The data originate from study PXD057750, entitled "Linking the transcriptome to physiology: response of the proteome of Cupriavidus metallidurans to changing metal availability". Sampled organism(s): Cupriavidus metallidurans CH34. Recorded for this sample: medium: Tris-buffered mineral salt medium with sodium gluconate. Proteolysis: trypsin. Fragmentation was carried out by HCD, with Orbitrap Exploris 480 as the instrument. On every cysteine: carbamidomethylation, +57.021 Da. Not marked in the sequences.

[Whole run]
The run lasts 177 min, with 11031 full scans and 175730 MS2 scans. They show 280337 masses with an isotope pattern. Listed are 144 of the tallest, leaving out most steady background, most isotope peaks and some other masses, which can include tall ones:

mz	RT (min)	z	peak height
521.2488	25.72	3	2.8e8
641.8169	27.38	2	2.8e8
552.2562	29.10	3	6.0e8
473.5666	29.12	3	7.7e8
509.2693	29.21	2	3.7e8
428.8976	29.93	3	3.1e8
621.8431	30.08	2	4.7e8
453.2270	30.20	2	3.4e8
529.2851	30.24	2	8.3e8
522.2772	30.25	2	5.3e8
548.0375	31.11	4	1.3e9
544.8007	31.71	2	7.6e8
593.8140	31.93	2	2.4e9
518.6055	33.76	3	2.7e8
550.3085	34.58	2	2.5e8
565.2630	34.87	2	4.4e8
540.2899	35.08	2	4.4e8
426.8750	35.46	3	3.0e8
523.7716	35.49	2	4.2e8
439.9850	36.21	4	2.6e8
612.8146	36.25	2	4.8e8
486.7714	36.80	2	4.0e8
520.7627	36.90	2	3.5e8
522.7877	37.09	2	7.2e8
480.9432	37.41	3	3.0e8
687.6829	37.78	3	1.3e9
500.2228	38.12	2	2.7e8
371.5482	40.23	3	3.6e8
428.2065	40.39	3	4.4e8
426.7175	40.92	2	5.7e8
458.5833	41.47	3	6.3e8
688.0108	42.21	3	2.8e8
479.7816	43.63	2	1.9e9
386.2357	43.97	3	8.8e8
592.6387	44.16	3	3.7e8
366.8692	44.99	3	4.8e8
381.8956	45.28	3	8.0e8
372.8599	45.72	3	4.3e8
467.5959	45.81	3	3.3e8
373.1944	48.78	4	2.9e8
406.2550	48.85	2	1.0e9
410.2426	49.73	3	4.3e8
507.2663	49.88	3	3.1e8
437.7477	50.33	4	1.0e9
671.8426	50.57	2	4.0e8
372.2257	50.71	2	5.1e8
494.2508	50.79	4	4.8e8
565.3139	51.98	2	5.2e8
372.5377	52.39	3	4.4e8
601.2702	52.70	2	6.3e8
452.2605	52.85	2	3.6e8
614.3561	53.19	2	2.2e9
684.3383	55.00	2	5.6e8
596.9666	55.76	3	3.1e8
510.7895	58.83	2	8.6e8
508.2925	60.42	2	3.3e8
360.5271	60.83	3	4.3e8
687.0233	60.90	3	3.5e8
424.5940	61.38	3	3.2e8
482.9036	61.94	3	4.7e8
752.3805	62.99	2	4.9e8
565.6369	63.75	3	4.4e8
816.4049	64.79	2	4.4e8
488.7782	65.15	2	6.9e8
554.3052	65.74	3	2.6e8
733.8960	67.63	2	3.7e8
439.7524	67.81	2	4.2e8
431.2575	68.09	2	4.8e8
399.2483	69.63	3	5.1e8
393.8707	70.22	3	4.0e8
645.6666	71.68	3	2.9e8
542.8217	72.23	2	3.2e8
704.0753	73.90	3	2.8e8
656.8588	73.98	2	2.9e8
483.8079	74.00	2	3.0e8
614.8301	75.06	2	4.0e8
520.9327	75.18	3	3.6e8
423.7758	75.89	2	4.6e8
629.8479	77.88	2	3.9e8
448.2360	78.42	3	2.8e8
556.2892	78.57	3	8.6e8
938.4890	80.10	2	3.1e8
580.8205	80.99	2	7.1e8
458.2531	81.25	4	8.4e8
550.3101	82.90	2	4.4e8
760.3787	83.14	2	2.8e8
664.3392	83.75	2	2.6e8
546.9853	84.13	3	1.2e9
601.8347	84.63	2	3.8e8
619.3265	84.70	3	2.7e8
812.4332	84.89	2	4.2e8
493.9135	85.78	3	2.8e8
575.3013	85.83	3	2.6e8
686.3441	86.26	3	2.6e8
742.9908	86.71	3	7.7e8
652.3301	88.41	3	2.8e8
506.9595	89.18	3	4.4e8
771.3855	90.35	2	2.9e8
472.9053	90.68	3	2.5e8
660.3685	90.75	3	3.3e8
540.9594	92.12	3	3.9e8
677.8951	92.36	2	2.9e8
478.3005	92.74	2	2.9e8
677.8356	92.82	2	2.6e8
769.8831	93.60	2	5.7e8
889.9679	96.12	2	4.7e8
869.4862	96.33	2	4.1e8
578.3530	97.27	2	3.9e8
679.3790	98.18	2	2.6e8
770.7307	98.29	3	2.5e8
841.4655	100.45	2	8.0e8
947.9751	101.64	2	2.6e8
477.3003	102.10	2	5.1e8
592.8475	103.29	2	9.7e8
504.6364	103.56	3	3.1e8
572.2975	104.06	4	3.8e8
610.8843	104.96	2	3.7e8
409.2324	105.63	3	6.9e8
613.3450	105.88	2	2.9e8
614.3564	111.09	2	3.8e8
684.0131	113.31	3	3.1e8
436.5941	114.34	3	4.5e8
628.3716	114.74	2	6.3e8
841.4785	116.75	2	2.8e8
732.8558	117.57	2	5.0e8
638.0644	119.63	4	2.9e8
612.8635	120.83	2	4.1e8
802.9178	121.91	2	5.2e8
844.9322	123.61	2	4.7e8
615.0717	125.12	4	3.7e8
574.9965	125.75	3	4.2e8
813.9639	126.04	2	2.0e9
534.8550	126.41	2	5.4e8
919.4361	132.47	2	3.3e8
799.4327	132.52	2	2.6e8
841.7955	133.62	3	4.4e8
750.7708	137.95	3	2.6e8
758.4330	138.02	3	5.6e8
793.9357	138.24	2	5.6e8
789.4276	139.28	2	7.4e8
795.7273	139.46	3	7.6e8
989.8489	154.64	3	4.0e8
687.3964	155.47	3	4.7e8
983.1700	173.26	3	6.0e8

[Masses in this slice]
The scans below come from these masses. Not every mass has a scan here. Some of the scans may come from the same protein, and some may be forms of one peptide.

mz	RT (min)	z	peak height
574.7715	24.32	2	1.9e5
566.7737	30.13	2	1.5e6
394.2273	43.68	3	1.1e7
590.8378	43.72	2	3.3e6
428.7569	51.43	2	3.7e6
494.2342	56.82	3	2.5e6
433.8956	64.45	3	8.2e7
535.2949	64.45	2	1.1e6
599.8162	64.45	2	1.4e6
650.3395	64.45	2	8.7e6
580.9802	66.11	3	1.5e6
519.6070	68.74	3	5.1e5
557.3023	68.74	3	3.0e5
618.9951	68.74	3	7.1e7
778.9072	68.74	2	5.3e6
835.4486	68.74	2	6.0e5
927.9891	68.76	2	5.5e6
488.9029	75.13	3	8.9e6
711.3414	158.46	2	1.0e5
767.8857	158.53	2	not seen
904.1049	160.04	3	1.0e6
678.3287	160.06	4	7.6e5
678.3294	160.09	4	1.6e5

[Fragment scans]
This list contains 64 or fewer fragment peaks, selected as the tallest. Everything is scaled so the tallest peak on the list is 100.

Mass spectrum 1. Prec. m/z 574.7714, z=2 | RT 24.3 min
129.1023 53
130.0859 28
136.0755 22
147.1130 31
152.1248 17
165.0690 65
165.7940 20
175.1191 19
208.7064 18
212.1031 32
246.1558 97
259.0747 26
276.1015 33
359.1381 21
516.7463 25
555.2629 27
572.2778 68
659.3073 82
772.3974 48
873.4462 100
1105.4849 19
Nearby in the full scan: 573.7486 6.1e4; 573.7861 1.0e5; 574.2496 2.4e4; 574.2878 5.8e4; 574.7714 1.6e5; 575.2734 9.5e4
Explained peaks: y1+ at 175.12, b2-CH4SO+ at 212.10, y2+ at 246.16, b2-NH3+ at 259.07, b2+ at 276.10, b3-H2O+ at 359.14, y5+ at 572.28, y6+ at 659.31, y7+ at 772.40, y8+ at 873.45
Peptide call: M(ox)QTLSPNDAR
Match confidence: secure, 99%
Source protein: Sulfurtransferase (Rhodanese-like protein) (Rmet_0086, Q1LSA4)

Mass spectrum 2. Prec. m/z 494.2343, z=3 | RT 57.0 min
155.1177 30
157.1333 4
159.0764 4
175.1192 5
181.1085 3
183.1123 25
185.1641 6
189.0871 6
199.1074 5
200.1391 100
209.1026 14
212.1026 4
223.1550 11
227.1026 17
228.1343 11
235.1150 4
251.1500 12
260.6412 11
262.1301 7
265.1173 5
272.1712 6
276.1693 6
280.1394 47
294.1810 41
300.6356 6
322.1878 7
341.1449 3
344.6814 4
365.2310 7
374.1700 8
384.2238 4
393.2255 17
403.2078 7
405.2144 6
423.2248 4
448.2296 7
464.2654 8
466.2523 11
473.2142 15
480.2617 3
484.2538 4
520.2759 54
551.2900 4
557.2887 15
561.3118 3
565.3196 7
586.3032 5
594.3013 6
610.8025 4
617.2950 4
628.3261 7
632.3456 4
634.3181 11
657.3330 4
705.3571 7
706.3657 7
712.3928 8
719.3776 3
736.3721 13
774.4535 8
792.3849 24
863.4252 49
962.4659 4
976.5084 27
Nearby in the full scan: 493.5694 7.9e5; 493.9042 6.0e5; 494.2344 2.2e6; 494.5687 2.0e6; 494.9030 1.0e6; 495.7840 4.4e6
Explained peaks: y1+ at 175.12, a2+ at 189.09, y2+ at 272.17, y4+ at 466.25, y5+ at 565.32, y6+ at 712.39
Peptide call: SEM(ox)EYLFVGHPR
Match confidence: probable, 90%
Source protein: Sulfurtransferase (Rhodanese-like protein) (Rmet_0086, Q1LSA4)

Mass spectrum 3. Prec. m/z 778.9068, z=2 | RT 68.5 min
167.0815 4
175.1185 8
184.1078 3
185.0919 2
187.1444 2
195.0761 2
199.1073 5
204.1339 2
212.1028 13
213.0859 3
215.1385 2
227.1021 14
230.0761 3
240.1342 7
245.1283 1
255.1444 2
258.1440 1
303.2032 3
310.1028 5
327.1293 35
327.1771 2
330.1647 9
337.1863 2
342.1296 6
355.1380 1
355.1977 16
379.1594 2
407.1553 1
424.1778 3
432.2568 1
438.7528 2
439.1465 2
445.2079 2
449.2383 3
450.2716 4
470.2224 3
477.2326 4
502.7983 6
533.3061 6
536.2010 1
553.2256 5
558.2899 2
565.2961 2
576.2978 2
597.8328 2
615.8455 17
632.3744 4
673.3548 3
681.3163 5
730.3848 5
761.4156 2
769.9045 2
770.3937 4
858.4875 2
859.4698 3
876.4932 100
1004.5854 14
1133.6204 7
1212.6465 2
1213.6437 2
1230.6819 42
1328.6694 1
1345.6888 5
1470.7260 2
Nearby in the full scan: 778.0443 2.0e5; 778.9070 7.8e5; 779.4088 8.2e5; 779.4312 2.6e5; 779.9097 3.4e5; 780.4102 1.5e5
Explained peaks: y1+ at 175.12, a2+ at 184.11, int(DP-CO) at 185.09, b2-NH3+ at 195.08, int(PE-CO) at 199.11, b2+ at 212.10, int(DP) at 213.09, int(PE) at 227.10, int(ND) at 230.08, int(EK-H2O) at 240.13, int(PF) at 245.13, int(EK) at 258.14, b3-NH3+ at 310.10, b3+ at 327.13, int(PEK-H2O) at 337.19, int(DPE) at 342.13, int(PEK) at 355.20, b4-NH3+ at 407.16, b4+ at 424.18, y4+ at 432.26, y8++ at 438.75, int(DPEK) at 470.22, y9++ at 502.80, y5+ at 533.31, b5-NH3+ at 536.20, b5+ at 553.23, y11++ at 615.85, y6+ at 632.37, y12++ at 673.35, b6+ at 681.32, y13++ at 730.38, parent-H2O++ at 769.90, parent-NH3++ at 770.39, y8-H2O+ at 858.49, y8-NH3+ at 859.47, y8+ at 876.49, y9+ at 1004.59, y10+ at 1133.62, y11-NH3+ at 1213.64, y11+ at 1230.68, y12-NH3+ at 1328.67, y12+ at 1345.69
Peptide call: PNDPEKPFVTSGIR
Match confidence: secure, 99%
Source protein: Serine hydroxymethyltransferase (glyA, Q1LJX3)

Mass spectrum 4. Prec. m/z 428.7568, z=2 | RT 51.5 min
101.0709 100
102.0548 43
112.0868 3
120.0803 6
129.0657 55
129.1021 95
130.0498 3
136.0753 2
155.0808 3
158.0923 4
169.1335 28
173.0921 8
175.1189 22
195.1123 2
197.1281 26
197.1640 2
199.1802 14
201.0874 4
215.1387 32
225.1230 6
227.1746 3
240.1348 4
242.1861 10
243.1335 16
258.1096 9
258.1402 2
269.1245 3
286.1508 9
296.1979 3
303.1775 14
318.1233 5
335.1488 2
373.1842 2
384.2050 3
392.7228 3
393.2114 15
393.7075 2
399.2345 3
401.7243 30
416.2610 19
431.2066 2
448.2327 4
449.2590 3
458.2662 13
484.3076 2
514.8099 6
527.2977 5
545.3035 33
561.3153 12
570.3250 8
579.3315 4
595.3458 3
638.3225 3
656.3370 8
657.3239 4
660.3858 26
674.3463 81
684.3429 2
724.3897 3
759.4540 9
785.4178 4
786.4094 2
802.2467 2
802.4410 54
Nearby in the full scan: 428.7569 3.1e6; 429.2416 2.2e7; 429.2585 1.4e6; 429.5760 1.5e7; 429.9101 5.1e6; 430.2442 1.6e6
Explained peaks: imm R-NH3 at 112.09, y1-NH3+ at 158.09, a2+ at 169.13, y1+ at 175.12, b2+ at 197.13, b3+ at 296.20, y2-NH3+ at 318.12, y2+ at 335.15, y3-NH3+ at 431.21, y3+ at 448.23, y4+ at 561.32, y5+ at 660.39, y6+ at 759.45
Peptide call: PVVLICR
Match confidence: secure, 99%
Source protein: Sulfurtransferase (Rhodanese-like protein) (Rmet_0086, Q1LSA4)

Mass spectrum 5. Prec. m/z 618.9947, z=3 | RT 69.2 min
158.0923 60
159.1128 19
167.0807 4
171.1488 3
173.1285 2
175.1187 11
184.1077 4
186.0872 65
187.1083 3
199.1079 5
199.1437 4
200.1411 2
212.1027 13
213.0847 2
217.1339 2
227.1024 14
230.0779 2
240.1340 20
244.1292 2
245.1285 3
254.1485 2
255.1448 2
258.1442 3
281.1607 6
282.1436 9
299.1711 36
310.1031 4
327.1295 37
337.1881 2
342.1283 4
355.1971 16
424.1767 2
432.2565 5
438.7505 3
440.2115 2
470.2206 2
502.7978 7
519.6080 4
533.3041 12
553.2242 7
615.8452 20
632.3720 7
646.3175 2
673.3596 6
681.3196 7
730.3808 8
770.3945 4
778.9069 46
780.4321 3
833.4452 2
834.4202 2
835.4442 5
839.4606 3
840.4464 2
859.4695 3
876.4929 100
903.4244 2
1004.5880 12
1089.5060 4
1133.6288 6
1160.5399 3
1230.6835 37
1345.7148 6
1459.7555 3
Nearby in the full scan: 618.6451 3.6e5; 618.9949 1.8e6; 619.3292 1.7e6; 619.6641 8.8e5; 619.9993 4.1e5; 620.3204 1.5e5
Relative to scan 3, the neutral mass is about 298.16 Da heavier. The two peak together, so the shorter may have broken off the longer in the ion source. Shared peaks include that scan's y9+, y9++, y10+, y11+, y11++, y12+, y12++ and y13++.
Explained peaks: a2+ at 158.09, y1+ at 175.12, int(PN-CO) at 184.11, b2+ at 186.09, int(PE-CO) at 199.11, int(PN) at 212.10, int(DP) at 213.08, int(PF-CO) at 217.13, int(PE) at 227.10, int(ND) at 230.08, int(EK-H2O) at 240.13, int(PF) at 245.13, int(EK) at 258.14, b3-H2O+ at 281.16, b3-NH3+ at 282.14, b3+ at 299.17, int(PND) at 327.13, int(PEK-H2O) at 337.19, int(DPE) at 342.13, int(PEK) at 355.20, y4+ at 432.26, y8++ at 438.75, int(IPND) at 440.21, int(DPEK) at 470.22, y9++ at 502.80, y14+++ at 519.61, y5+ at 533.30, int(PNDPE) at 553.22, y11++ at 615.85, y6+ at 632.37, y12++ at 673.36, int(PNDPEK) at 681.32, y13++ at 730.38, y14-NH3++ at 770.39, y14++ at 778.91, y15++ at 835.44, y8-NH3+ at 859.47, y8+ at 876.49, y9+ at 1004.59, y10+ at 1133.63, y11+ at 1230.68, y12+ at 1345.71, y13+ at 1459.76
Peptide call: NAIPNDPEKPFVTSGIR
Match confidence: secure, 99%
Source protein: Serine hydroxymethyltransferase (glyA, Q1LJX3)

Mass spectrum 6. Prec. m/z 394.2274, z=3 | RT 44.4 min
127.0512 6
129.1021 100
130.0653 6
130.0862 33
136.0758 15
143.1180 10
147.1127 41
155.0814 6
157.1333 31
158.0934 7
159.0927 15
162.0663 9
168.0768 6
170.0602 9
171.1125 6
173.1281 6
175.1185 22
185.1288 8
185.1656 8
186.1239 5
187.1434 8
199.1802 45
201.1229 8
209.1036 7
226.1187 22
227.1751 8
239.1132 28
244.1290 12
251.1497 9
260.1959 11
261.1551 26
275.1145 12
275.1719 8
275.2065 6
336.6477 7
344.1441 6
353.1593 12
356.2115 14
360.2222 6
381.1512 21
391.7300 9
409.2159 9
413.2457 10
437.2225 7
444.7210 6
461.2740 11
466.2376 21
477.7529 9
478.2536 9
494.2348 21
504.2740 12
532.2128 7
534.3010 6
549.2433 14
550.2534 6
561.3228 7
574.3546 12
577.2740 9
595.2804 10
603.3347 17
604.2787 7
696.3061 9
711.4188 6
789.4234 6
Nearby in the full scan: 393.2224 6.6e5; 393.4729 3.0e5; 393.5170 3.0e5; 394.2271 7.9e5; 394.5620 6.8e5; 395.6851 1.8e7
Explained peaks: y1-H2O+ at 129.10, y1-NH3+ at 130.09, y1+ at 147.11, a2+ at 199.18, b2+ at 227.18, y2-NH3+ at 244.13, y2+ at 261.16, y6++ at 356.21, y3+ at 360.22, int(GDAH) at 381.15, y7++ at 391.73, y4+ at 461.27, y9++ at 477.75, y9++ isotope at 478.25, y10++ at 534.30, y5+ at 574.35, y6+ at 711.42
Peptide call: ILGDAHITVNK
Match confidence: secure, 99%
Source protein: Serine hydroxymethyltransferase (glyA, Q1LJX3)

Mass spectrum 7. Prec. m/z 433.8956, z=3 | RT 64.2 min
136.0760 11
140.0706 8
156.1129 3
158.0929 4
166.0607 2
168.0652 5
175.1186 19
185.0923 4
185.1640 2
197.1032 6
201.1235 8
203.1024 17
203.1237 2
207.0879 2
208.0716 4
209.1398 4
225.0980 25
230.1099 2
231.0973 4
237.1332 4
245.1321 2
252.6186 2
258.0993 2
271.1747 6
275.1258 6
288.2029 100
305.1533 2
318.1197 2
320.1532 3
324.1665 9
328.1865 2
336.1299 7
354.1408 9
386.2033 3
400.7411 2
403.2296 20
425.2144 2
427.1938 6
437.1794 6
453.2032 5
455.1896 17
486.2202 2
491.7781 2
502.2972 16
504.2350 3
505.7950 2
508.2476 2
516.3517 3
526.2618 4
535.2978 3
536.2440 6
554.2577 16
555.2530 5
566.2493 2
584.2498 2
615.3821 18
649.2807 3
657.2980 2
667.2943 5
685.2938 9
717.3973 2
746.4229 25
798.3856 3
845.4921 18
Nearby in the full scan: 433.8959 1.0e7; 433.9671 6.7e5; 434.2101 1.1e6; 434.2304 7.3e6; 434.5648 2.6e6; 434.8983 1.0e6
Explained peaks: y1-NH3+ at 158.09, y1+ at 175.12, int(SH-CO) at 197.10, a2+ at 203.10, int(SH-H2O) at 207.09, int(HV-CO) at 209.14, int(SH) at 225.10, b2+ at 231.10, int(HV) at 237.13, int(ML) at 245.13, y2-NH3+ at 271.17, y2+ at 288.20, int(SHV) at 324.17, y8+++ at 328.19, int(ESH-H2O) at 336.13, int(ESH) at 354.14, y3-NH3+ at 386.20, y3+ at 403.23, a4+ at 427.19, b4-H2O+ at 437.18, b4+ at 455.19, y8++ at 491.78, y4+ at 502.30, a5+ at 526.26, y9++ at 535.30, b5-H2O+ at 536.24, b5+ at 554.26, y5+ at 615.38, a6+ at 657.30, b6+ at 685.29, y6+ at 746.42, b7+ at 798.39, y7+ at 845.49
Peptide call: TESHVMLVDLR
Match confidence: secure, 99%
Source protein: Serine hydroxymethyltransferase (glyA, Q1LJX3)

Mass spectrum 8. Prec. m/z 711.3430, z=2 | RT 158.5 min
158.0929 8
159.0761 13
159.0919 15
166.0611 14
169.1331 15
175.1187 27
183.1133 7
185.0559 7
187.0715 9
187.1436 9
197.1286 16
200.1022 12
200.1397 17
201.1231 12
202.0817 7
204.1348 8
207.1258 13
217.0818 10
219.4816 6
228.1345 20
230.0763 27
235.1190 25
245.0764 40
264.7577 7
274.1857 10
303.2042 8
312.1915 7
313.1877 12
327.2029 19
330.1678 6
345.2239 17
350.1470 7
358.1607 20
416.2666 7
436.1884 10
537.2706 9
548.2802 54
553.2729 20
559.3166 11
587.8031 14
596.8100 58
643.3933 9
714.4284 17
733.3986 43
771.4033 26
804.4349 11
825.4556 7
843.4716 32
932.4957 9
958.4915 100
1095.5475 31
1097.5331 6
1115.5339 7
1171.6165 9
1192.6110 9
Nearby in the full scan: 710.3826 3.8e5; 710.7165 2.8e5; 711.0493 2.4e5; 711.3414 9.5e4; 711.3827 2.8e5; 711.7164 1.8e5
Explained peaks: y1-NH3+ at 158.09, y1+ at 175.12, int(NI-CO) at 200.14, a2+ at 202.08, int(PH-CO) at 207.13, int(DE-CO) at 217.08, int(NI) at 228.13, b2+ at 230.08, int(PH) at 235.12, int(DE) at 245.08, y2+ at 274.19, y3+ at 345.22, int(PHD) at 350.15, y4+ at 416.27, y10++ at 548.28, y11-H2O++ at 587.80, y11++ at 596.81, y6+ at 643.39, y7+ at 714.43, y8-H2O+ at 825.46, y8+ at 843.47, y9+ at 958.49, y10+ at 1095.55, y11+ at 1192.61
Peptide call: DNPHDEANIAAVR
Match confidence: secure, 99%
Source protein: Serine hydroxymethyltransferase (glyA, Q1LJX3)

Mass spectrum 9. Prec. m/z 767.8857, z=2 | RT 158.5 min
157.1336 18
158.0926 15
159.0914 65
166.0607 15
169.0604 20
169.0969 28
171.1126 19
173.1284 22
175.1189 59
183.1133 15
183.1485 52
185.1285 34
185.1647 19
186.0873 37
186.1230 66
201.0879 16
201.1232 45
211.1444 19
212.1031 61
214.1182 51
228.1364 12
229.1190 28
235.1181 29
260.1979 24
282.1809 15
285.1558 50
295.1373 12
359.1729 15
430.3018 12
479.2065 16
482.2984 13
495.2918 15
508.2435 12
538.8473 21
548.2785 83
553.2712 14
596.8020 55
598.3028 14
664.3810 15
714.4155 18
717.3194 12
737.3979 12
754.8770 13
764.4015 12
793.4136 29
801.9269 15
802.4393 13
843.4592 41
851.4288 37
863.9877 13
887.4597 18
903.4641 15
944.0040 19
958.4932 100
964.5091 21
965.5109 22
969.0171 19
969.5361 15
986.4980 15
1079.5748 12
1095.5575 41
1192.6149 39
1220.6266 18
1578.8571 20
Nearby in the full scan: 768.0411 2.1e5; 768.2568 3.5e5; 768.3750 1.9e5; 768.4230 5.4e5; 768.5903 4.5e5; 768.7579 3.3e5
Compared with scan 8, this peptide measures about 113.09 Da heavier. Recurring here: that scan's y1+, y7+, y8+, y9+, y10+, y10++, y11+ and y11++.
Explained peaks: y1-NH3+ at 158.09, y1+ at 175.12, a2+ at 201.12, b2+ at 229.12, y10++ at 548.28, y11++ at 596.80, y7+ at 714.42, y8+ at 843.46, y9+ at 958.49, y10+ at 1095.56, y11+ at 1192.61
Peptide call: LDNPHDEANIAAVR
Match confidence: secure, 99%
Source protein: Serine hydroxymethyltransferase (glyA, Q1LJX3)

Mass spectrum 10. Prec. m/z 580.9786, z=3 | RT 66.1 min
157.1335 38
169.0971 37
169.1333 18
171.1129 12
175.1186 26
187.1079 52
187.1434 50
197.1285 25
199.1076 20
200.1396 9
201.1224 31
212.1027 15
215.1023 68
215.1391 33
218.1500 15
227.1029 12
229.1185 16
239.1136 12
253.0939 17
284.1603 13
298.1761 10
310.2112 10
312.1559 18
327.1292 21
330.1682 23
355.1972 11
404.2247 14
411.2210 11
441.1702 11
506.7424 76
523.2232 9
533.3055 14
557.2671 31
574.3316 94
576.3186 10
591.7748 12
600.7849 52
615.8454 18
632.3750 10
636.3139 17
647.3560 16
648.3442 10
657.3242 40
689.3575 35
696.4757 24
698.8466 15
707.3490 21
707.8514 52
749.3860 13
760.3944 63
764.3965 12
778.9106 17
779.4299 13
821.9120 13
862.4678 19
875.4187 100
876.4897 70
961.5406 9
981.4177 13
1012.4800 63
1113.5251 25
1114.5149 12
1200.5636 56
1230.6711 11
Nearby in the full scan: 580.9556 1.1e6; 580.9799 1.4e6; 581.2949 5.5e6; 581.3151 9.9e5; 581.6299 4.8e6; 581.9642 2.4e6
Relative to scan 5, this peptide measures about 114.05 Da lighter. Shared peaks include that scan's y1+, y5+, y6+, y8+, y11+, y11++ and y14++.
Explained peaks: a2+ at 157.13, y1+ at 175.12, y5+ at 533.31, y11++ at 615.85, y6+ at 632.38, b13++ at 698.85, y14++ at 778.91, y7+ at 779.43, y8+ at 876.49, y11+ at 1230.67
Peptide call: AIPNDPEKPFVTSGIR
Match confidence: probable, 90%
Source protein: Serine hydroxymethyltransferase (glyA, Q1LJX3)

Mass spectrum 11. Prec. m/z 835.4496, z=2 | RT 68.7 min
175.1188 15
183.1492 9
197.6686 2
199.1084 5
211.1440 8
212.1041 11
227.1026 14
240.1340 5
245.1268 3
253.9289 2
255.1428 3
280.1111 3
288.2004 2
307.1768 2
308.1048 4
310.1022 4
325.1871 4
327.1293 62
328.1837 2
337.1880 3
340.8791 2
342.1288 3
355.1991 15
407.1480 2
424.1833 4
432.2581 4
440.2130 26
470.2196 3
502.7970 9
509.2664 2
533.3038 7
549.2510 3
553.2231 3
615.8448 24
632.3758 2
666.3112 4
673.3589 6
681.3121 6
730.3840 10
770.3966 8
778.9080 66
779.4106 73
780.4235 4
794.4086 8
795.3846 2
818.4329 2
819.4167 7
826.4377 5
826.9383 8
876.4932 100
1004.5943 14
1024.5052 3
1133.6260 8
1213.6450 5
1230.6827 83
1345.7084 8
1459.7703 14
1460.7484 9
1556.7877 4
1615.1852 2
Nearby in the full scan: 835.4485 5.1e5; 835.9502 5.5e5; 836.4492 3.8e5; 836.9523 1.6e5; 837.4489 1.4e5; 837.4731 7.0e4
Compared with scan 10, this peptide measures about 71.03 Da lighter. The peaks in common include that scan's y1+, y5+, y6+, y8+, y11+, y11++ and y14++.
Explained peaks: y1+ at 175.12, a2+ at 183.15, int(PE-CO) at 199.11, b2+ at 211.14, int(PN) at 212.10, int(PE) at 227.10, int(PF) at 245.13, y2+ at 288.20, b3-H2O+ at 307.18, b3+ at 325.19, int(PND) at 327.13, int(PEK-H2O) at 337.19, int(DPE) at 342.13, int(PEK) at 355.20, int(PNDP) at 424.18, y4+ at 432.26, b4+ at 440.21, y9++ at 502.80, y5+ at 533.30, int(PNDPE) at 553.22, y11++ at 615.84, y6+ at 632.38, b6+ at 666.31, y12++ at 673.36, y13++ at 730.38, y14-NH3++ at 770.40, y14++ at 778.91, y14++ isotope at 779.41, b7+ at 794.41, parent-H2O++ at 826.44, parent-NH3++ at 826.94, y8+ at 876.49, y9+ at 1004.59, y10+ at 1133.63, y11-NH3+ at 1213.65, y11+ at 1230.68, y12+ at 1345.71, y13+ at 1459.77, y14+ at 1556.79
Peptide call: IPNDPEKPFVTSGIR
Match confidence: secure, 99%
Source protein: Serine hydroxymethyltransferase (glyA, Q1LJX3)

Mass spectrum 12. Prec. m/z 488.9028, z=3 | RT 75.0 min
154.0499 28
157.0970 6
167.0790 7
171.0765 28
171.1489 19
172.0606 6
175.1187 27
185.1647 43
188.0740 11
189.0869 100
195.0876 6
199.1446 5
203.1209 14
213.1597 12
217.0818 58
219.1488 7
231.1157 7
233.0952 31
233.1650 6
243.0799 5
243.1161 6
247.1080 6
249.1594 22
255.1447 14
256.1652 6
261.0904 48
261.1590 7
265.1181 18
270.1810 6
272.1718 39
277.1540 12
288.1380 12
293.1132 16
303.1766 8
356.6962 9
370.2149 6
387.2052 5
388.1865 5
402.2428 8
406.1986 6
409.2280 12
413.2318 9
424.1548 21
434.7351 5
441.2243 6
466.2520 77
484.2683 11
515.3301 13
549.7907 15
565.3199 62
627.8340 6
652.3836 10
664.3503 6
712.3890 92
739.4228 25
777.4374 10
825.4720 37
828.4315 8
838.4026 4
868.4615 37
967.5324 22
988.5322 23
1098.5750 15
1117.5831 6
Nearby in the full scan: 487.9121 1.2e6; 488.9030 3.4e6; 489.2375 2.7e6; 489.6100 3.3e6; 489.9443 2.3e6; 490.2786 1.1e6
Compared with scan 2, the neutral mass is about 15.99 Da lighter. Shared peaks include that scan's y1+, y2+, y4+, y5+ and y6+.
Explained peaks: int(VG) at 157.10, y1+ at 175.12, a2+ at 189.09, int(GH) at 195.09, b2+ at 217.08, int(EM-CO) at 233.10, int(LF-CO) at 233.17, int(EM-H2O) at 243.08, int(YL-CO) at 249.16, y2-NH3+ at 255.14, int(EM) at 261.09, int(LF) at 261.16, int(EY-CO) at 265.12, y2+ at 272.17, int(YL) at 277.15, int(EY) at 293.11, y6++ at 356.70, int(EYL-H2O) at 388.19, int(EYL) at 406.20, y3+ at 409.23, int(MEY) at 424.15, int(FVGH) at 441.22, y4+ at 466.25, y5+ at 565.32, y6+ at 712.39, y7+ at 825.47, y8+ at 988.53, y9+ at 1117.58
Peptide call: SEMEYLFVGHPR
Match confidence: secure, 99%
Source protein: Sulfurtransferase (Rhodanese-like protein) (Rmet_0086, Q1LSA4)
Apparently also in the isolation window: IVGVMVESHLVAGR (3+), giving b2+ at 213.16, b3+ at 270.18, y3+ at 303.18, y4+ at 402.24, y5+ at 515.33, y6+ at 652.38, y7+ at 739.42, y8+ at 868.46, y9+ at 967.53, y10+ at 1098.58

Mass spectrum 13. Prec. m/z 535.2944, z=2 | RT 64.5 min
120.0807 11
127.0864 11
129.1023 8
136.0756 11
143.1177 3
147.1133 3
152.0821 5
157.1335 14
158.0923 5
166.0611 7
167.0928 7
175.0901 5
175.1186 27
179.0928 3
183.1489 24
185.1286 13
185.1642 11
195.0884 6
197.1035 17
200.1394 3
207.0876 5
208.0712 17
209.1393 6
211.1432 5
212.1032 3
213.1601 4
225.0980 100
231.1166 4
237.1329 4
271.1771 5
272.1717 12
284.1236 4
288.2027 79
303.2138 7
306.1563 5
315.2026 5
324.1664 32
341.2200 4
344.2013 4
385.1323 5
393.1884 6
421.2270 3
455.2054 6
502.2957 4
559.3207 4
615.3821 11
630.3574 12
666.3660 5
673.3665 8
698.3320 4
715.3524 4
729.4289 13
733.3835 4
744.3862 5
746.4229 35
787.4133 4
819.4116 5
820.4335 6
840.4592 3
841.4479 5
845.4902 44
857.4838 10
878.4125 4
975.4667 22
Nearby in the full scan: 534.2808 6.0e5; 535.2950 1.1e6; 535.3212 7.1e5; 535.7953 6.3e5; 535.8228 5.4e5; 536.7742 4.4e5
Compared with scan 7, this peptide measures about 230.09 Da lighter. The two peak together, so the shorter may have broken off the longer in the ion source. Recurring here: scan 7's y1+, y2+, y4+, y5+, y6+ and y7+. Moved by the same mass: that scan's b4+ to 225.10 (b2+ here), b5+ to 324.17 (b3+ here), b6+ to 455.21 (b4+ here).
Explained peaks: y1-NH3+ at 158.09, y1+ at 175.12, int(LV-CO) at 185.16, a2+ at 197.10, b2-H2O+ at 207.09, int(HV-CO) at 209.14, int(LV) at 213.16, b2+ at 225.10, int(VM) at 231.12, int(HV) at 237.13, y2-NH3+ at 271.18, y2+ at 288.20, b3-H2O+ at 306.16, b3+ at 324.17, int(VML) at 344.20, b4+ at 455.21, y4+ at 502.30, y5+ at 615.38, y6+ at 746.42, y7+ at 845.49
Peptide call: SHVMLVDLR
Match confidence: secure, 99%
Source protein: Serine hydroxymethyltransferase (glyA, Q1LJX3)

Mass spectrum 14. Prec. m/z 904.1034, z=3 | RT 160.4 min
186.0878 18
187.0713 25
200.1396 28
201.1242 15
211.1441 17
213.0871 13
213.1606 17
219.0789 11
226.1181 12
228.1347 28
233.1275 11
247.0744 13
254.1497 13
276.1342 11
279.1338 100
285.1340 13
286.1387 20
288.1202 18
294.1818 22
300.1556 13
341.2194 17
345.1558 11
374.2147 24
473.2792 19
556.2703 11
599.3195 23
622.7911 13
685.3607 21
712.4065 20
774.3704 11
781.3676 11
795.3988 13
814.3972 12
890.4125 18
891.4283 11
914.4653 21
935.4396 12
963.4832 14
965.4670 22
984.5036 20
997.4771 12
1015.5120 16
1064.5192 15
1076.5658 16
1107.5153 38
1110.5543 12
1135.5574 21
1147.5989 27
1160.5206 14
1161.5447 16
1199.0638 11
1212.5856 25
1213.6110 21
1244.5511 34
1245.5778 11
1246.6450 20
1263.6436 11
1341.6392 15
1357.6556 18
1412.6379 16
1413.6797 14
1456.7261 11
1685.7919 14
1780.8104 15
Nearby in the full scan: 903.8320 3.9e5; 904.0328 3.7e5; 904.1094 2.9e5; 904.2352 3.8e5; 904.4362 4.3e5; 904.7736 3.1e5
Explained peaks: y3+ at 374.21, y11++ at 622.79, y7+ at 774.37, y15++ at 890.41, b19++ at 997.48, y10+ at 1107.52, y21-H2O++ at 1161.54, y22++ at 1199.06, y11+ at 1244.55, y12+ at 1357.66, y13+ at 1456.73
Peptide call: ALEGAGFATIYCVLHGFEGDLDAQR
Match confidence: probable, 90%
Source protein: Sulfurtransferase (Rhodanese-like protein) (Rmet_0086, Q1LSA4)

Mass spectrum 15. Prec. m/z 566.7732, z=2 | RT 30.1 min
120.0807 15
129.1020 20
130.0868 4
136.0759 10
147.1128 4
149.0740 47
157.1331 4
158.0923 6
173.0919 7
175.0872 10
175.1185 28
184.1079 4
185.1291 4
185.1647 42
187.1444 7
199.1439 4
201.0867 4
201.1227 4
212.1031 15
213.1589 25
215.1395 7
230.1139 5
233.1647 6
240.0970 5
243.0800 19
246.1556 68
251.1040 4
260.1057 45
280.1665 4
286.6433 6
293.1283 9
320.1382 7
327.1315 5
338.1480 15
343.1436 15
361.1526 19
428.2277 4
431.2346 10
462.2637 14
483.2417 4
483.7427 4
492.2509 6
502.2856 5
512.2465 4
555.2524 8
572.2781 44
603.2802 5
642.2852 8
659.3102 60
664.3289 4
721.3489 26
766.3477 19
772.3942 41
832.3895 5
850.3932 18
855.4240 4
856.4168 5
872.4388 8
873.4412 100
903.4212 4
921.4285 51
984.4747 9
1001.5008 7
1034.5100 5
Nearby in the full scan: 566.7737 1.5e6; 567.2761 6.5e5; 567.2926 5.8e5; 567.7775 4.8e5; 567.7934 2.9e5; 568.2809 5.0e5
Against scan 1, the neutral mass is about 16.00 Da lighter. Shared peaks include scan 1's y1+, y2+, y5+, y6+, y7+ and y8+. Moved by the same mass: scan 1's b2+ to 260.11.
Explained peaks: y1-NH3+ at 158.09, y1+ at 175.12, int(PN-CO) at 184.11, int(TL-CO) at 187.14, int(LS) at 201.12, int(PN) at 212.10, int(TL) at 215.14, int(QT) at 230.11, b2-NH3+ at 243.08, y2+ at 246.16, b2+ at 260.11, y5++ at 286.64, int(PND) at 327.13, b3-H2O+ at 343.14, b3+ at 361.15, y9-H2O++ at 492.25, y5-NH3+ at 555.25, y5+ at 572.28, y6-NH3+ at 642.29, y6+ at 659.31, y7+ at 772.39, y8-H2O+ at 855.42, y8-NH3+ at 856.42, y8+ at 873.44, y9-NH3+ at 984.47, y9+ at 1001.50
Peptide call: MQTLSPNDAR
Match confidence: secure, 99%
Source protein: Sulfurtransferase (Rhodanese-like protein) (Rmet_0086, Q1LSA4)

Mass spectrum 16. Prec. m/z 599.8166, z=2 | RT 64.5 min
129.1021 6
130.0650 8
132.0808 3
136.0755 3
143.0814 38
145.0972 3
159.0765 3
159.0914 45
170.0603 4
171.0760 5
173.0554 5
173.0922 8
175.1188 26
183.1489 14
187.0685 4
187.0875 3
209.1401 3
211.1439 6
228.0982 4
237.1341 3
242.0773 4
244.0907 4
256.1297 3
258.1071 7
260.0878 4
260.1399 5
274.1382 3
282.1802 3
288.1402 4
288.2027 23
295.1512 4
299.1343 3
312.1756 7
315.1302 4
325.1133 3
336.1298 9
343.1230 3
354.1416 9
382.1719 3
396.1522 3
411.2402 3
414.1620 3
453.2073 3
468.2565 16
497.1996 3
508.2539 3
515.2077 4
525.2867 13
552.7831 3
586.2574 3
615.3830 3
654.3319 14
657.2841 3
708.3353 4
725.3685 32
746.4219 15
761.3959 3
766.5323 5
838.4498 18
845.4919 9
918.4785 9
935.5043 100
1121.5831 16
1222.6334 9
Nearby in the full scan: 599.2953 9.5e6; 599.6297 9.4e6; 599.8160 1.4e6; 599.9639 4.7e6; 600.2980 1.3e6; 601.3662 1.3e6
Compared with scan 7, the neutral mass is about 101.05 Da lighter. The two peak together, so the shorter may have broken off the longer in the ion source. Shared peaks include that scan's y1+, y2+, y5+, y6+ and y7+. Moved by the same mass: that scan's b4+ to 354.14 (b3+ here), b5+ to 453.21 (b4+ here).
Explained peaks: y1+ at 175.12, y2+ at 288.20, b3-H2O+ at 336.13, b3+ at 354.14, b4+ at 453.21, y5+ at 615.38, y6+ at 746.42, y7+ at 845.49
Peptide call: ESHVMLVDLR
Match confidence: secure, 99%
Source protein: Serine hydroxymethyltransferase (glyA, Q1LJX3)

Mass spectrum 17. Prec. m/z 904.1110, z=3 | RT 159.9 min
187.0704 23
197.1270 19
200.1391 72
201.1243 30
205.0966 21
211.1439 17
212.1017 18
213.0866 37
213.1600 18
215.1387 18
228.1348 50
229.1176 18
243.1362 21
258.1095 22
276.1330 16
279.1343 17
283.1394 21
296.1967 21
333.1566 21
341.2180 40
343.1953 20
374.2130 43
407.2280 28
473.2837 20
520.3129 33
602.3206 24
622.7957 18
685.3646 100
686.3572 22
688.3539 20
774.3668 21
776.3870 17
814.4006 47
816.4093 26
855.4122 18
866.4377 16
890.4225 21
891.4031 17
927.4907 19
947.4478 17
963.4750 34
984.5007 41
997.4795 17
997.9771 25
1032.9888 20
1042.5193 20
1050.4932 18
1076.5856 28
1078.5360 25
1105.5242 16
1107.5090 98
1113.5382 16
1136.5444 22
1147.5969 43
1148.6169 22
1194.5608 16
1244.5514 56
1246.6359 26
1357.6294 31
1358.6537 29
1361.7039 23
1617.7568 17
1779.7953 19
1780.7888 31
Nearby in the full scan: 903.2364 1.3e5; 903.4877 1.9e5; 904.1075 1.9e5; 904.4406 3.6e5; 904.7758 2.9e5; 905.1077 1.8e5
The same precursor as scan 14 and at about the same time. The peaks in common include that scan's b19++, y3+, y7+, y10+, y11+, y11++, y12+ and y15++.
Explained peaks: int(EGA) at 258.11, int(AGF) at 276.13, int(GAGF) at 333.16, y3+ at 374.21, y5+ at 602.32, y11++ at 622.80, y7+ at 774.37, y15++ at 890.42, b19++ at 997.48, b19++ isotope at 997.98, y18++ at 1032.99, y9+ at 1050.49, y10+ at 1107.51, y11+ at 1244.55, y12+ at 1357.63, y15+ at 1779.80, y15+ isotope at 1780.79
Peptide call: ALEGAGFATIYCVLHGFEGDLDAQR
Match confidence: probable, 90%
Source protein: Sulfurtransferase (Rhodanese-like protein) (Rmet_0086, Q1LSA4)
Apparently also in the isolation window: NLIPFLDM(ox)AYQGFAEGIEPDGAAVR (3+), giving b2+ at 228.13, b3+ at 341.22, y5+ at 473.28, y7+ at 685.36, y8+ at 814.40, y9+ at 927.49, y10+ at 984.50

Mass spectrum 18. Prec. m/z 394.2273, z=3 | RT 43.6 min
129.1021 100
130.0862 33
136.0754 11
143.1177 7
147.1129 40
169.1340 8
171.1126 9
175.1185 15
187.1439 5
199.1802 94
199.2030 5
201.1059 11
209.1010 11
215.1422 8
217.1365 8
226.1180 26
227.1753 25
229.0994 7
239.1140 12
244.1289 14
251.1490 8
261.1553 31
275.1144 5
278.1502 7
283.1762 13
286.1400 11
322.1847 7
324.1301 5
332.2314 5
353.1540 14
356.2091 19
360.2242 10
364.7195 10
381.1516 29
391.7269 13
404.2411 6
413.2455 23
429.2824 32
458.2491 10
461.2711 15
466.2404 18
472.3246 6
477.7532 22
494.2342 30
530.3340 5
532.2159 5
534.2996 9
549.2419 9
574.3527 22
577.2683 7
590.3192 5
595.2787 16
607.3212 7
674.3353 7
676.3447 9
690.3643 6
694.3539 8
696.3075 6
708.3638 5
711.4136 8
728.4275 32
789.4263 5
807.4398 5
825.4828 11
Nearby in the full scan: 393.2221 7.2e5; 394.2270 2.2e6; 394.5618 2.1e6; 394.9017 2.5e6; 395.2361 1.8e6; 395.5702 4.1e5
The same precursor as scan 6. Shared peaks include that scan's y3+, y4+, y5+, y6+, y6++, y7++, y9++ and y10++.
Explained peaks: y1-H2O+ at 129.10, y1-NH3+ at 130.09, y1+ at 147.11, a2+ at 199.18, b2+ at 227.18, y2-NH3+ at 244.13, y2+ at 261.16, int(LGD) at 286.14, int(AHI) at 322.18, int(DAH) at 324.13, y6++ at 356.21, y3+ at 360.22, int(GDAH) at 381.15, y7++ at 391.73, y4+ at 461.27, y9++ at 477.75, y10++ at 534.30, y5+ at 574.35, b6+ at 607.32, y6+ at 711.41
Peptide call: ILGDAHITVNK
Match confidence: secure, 99%
Source protein: Serine hydroxymethyltransferase (glyA, Q1LJX3)
Apparently also in the isolation window: LIMPPTTPGKK (3+), giving y3+ at 332.23, y4+ at 429.28, y7+ at 728.43, y8+ at 825.48

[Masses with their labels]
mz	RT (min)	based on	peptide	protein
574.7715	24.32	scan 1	M(ox)QTLSPNDAR	Sulfurtransferase (Rhodanese-like protein) (Q1LSA4)
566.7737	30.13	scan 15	MQTLSPNDAR	Sulfurtransferase (Rhodanese-like protein) (Q1LSA4)
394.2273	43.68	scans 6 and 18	ILGDAHITVNK	glyA
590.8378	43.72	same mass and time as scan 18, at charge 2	ILGDAHITVNK	glyA
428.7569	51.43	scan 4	PVVLICR	Sulfurtransferase (Rhodanese-like protein) (Q1LSA4)
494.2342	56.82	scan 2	SEM(ox)EYLFVGHPR	Sulfurtransferase (Rhodanese-like protein) (Q1LSA4)
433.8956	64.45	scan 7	TESHVMLVDLR	glyA
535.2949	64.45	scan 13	SHVMLVDLR	glyA
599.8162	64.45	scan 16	ESHVMLVDLR	glyA
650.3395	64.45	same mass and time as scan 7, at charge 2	TESHVMLVDLR	glyA
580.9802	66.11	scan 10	AIPNDPEKPFVTSGIR	glyA
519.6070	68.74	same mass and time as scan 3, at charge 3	PNDPEKPFVTSGIR	glyA
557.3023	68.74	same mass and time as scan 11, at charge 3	IPNDPEKPFVTSGIR	glyA
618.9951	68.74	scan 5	NAIPNDPEKPFVTSGIR	glyA
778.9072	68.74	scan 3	PNDPEKPFVTSGIR	glyA
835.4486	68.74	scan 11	IPNDPEKPFVTSGIR	glyA
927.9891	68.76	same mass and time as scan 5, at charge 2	NAIPNDPEKPFVTSGIR	glyA
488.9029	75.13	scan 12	SEMEYLFVGHPR	Sulfurtransferase (Rhodanese-like protein) (Q1LSA4)
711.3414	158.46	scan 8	DNPHDEANIAAVR	glyA
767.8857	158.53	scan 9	LDNPHDEANIAAVR	glyA
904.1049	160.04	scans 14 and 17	ALEGAGFATIYCVLHGFEGDLDAQR	Sulfurtransferase (Rhodanese-like protein) (Q1LSA4)
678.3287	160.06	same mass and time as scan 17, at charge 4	ALEGAGFATIYCVLHGFEGDLDAQR	Sulfurtransferase (Rhodanese-like protein) (Q1LSA4)
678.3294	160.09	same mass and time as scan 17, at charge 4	ALEGAGFATIYCVLHGFEGDLDAQR	Sulfurtransferase (Rhodanese-like protein) (Q1LSA4)

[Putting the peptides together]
- Scans 1, 2, 4, 12, 14, 15 and 17: 4 peptides of Sulfurtransferase (Rhodanese-like protein) (Rmet_0086, Q1LSA4). These scans cover residues 1-10, 26-37, 71-77 and 88-112 of its 130 residues.
- Scans 3, 5, 6, 7, 8, 9, 10, 11, 13, 16 and 18: 10 peptides of Serine hydroxymethyltransferase (glyA, Q1LJX3). These scans cover residues 405-415, 427-454 and 481-494 of its 508 residues.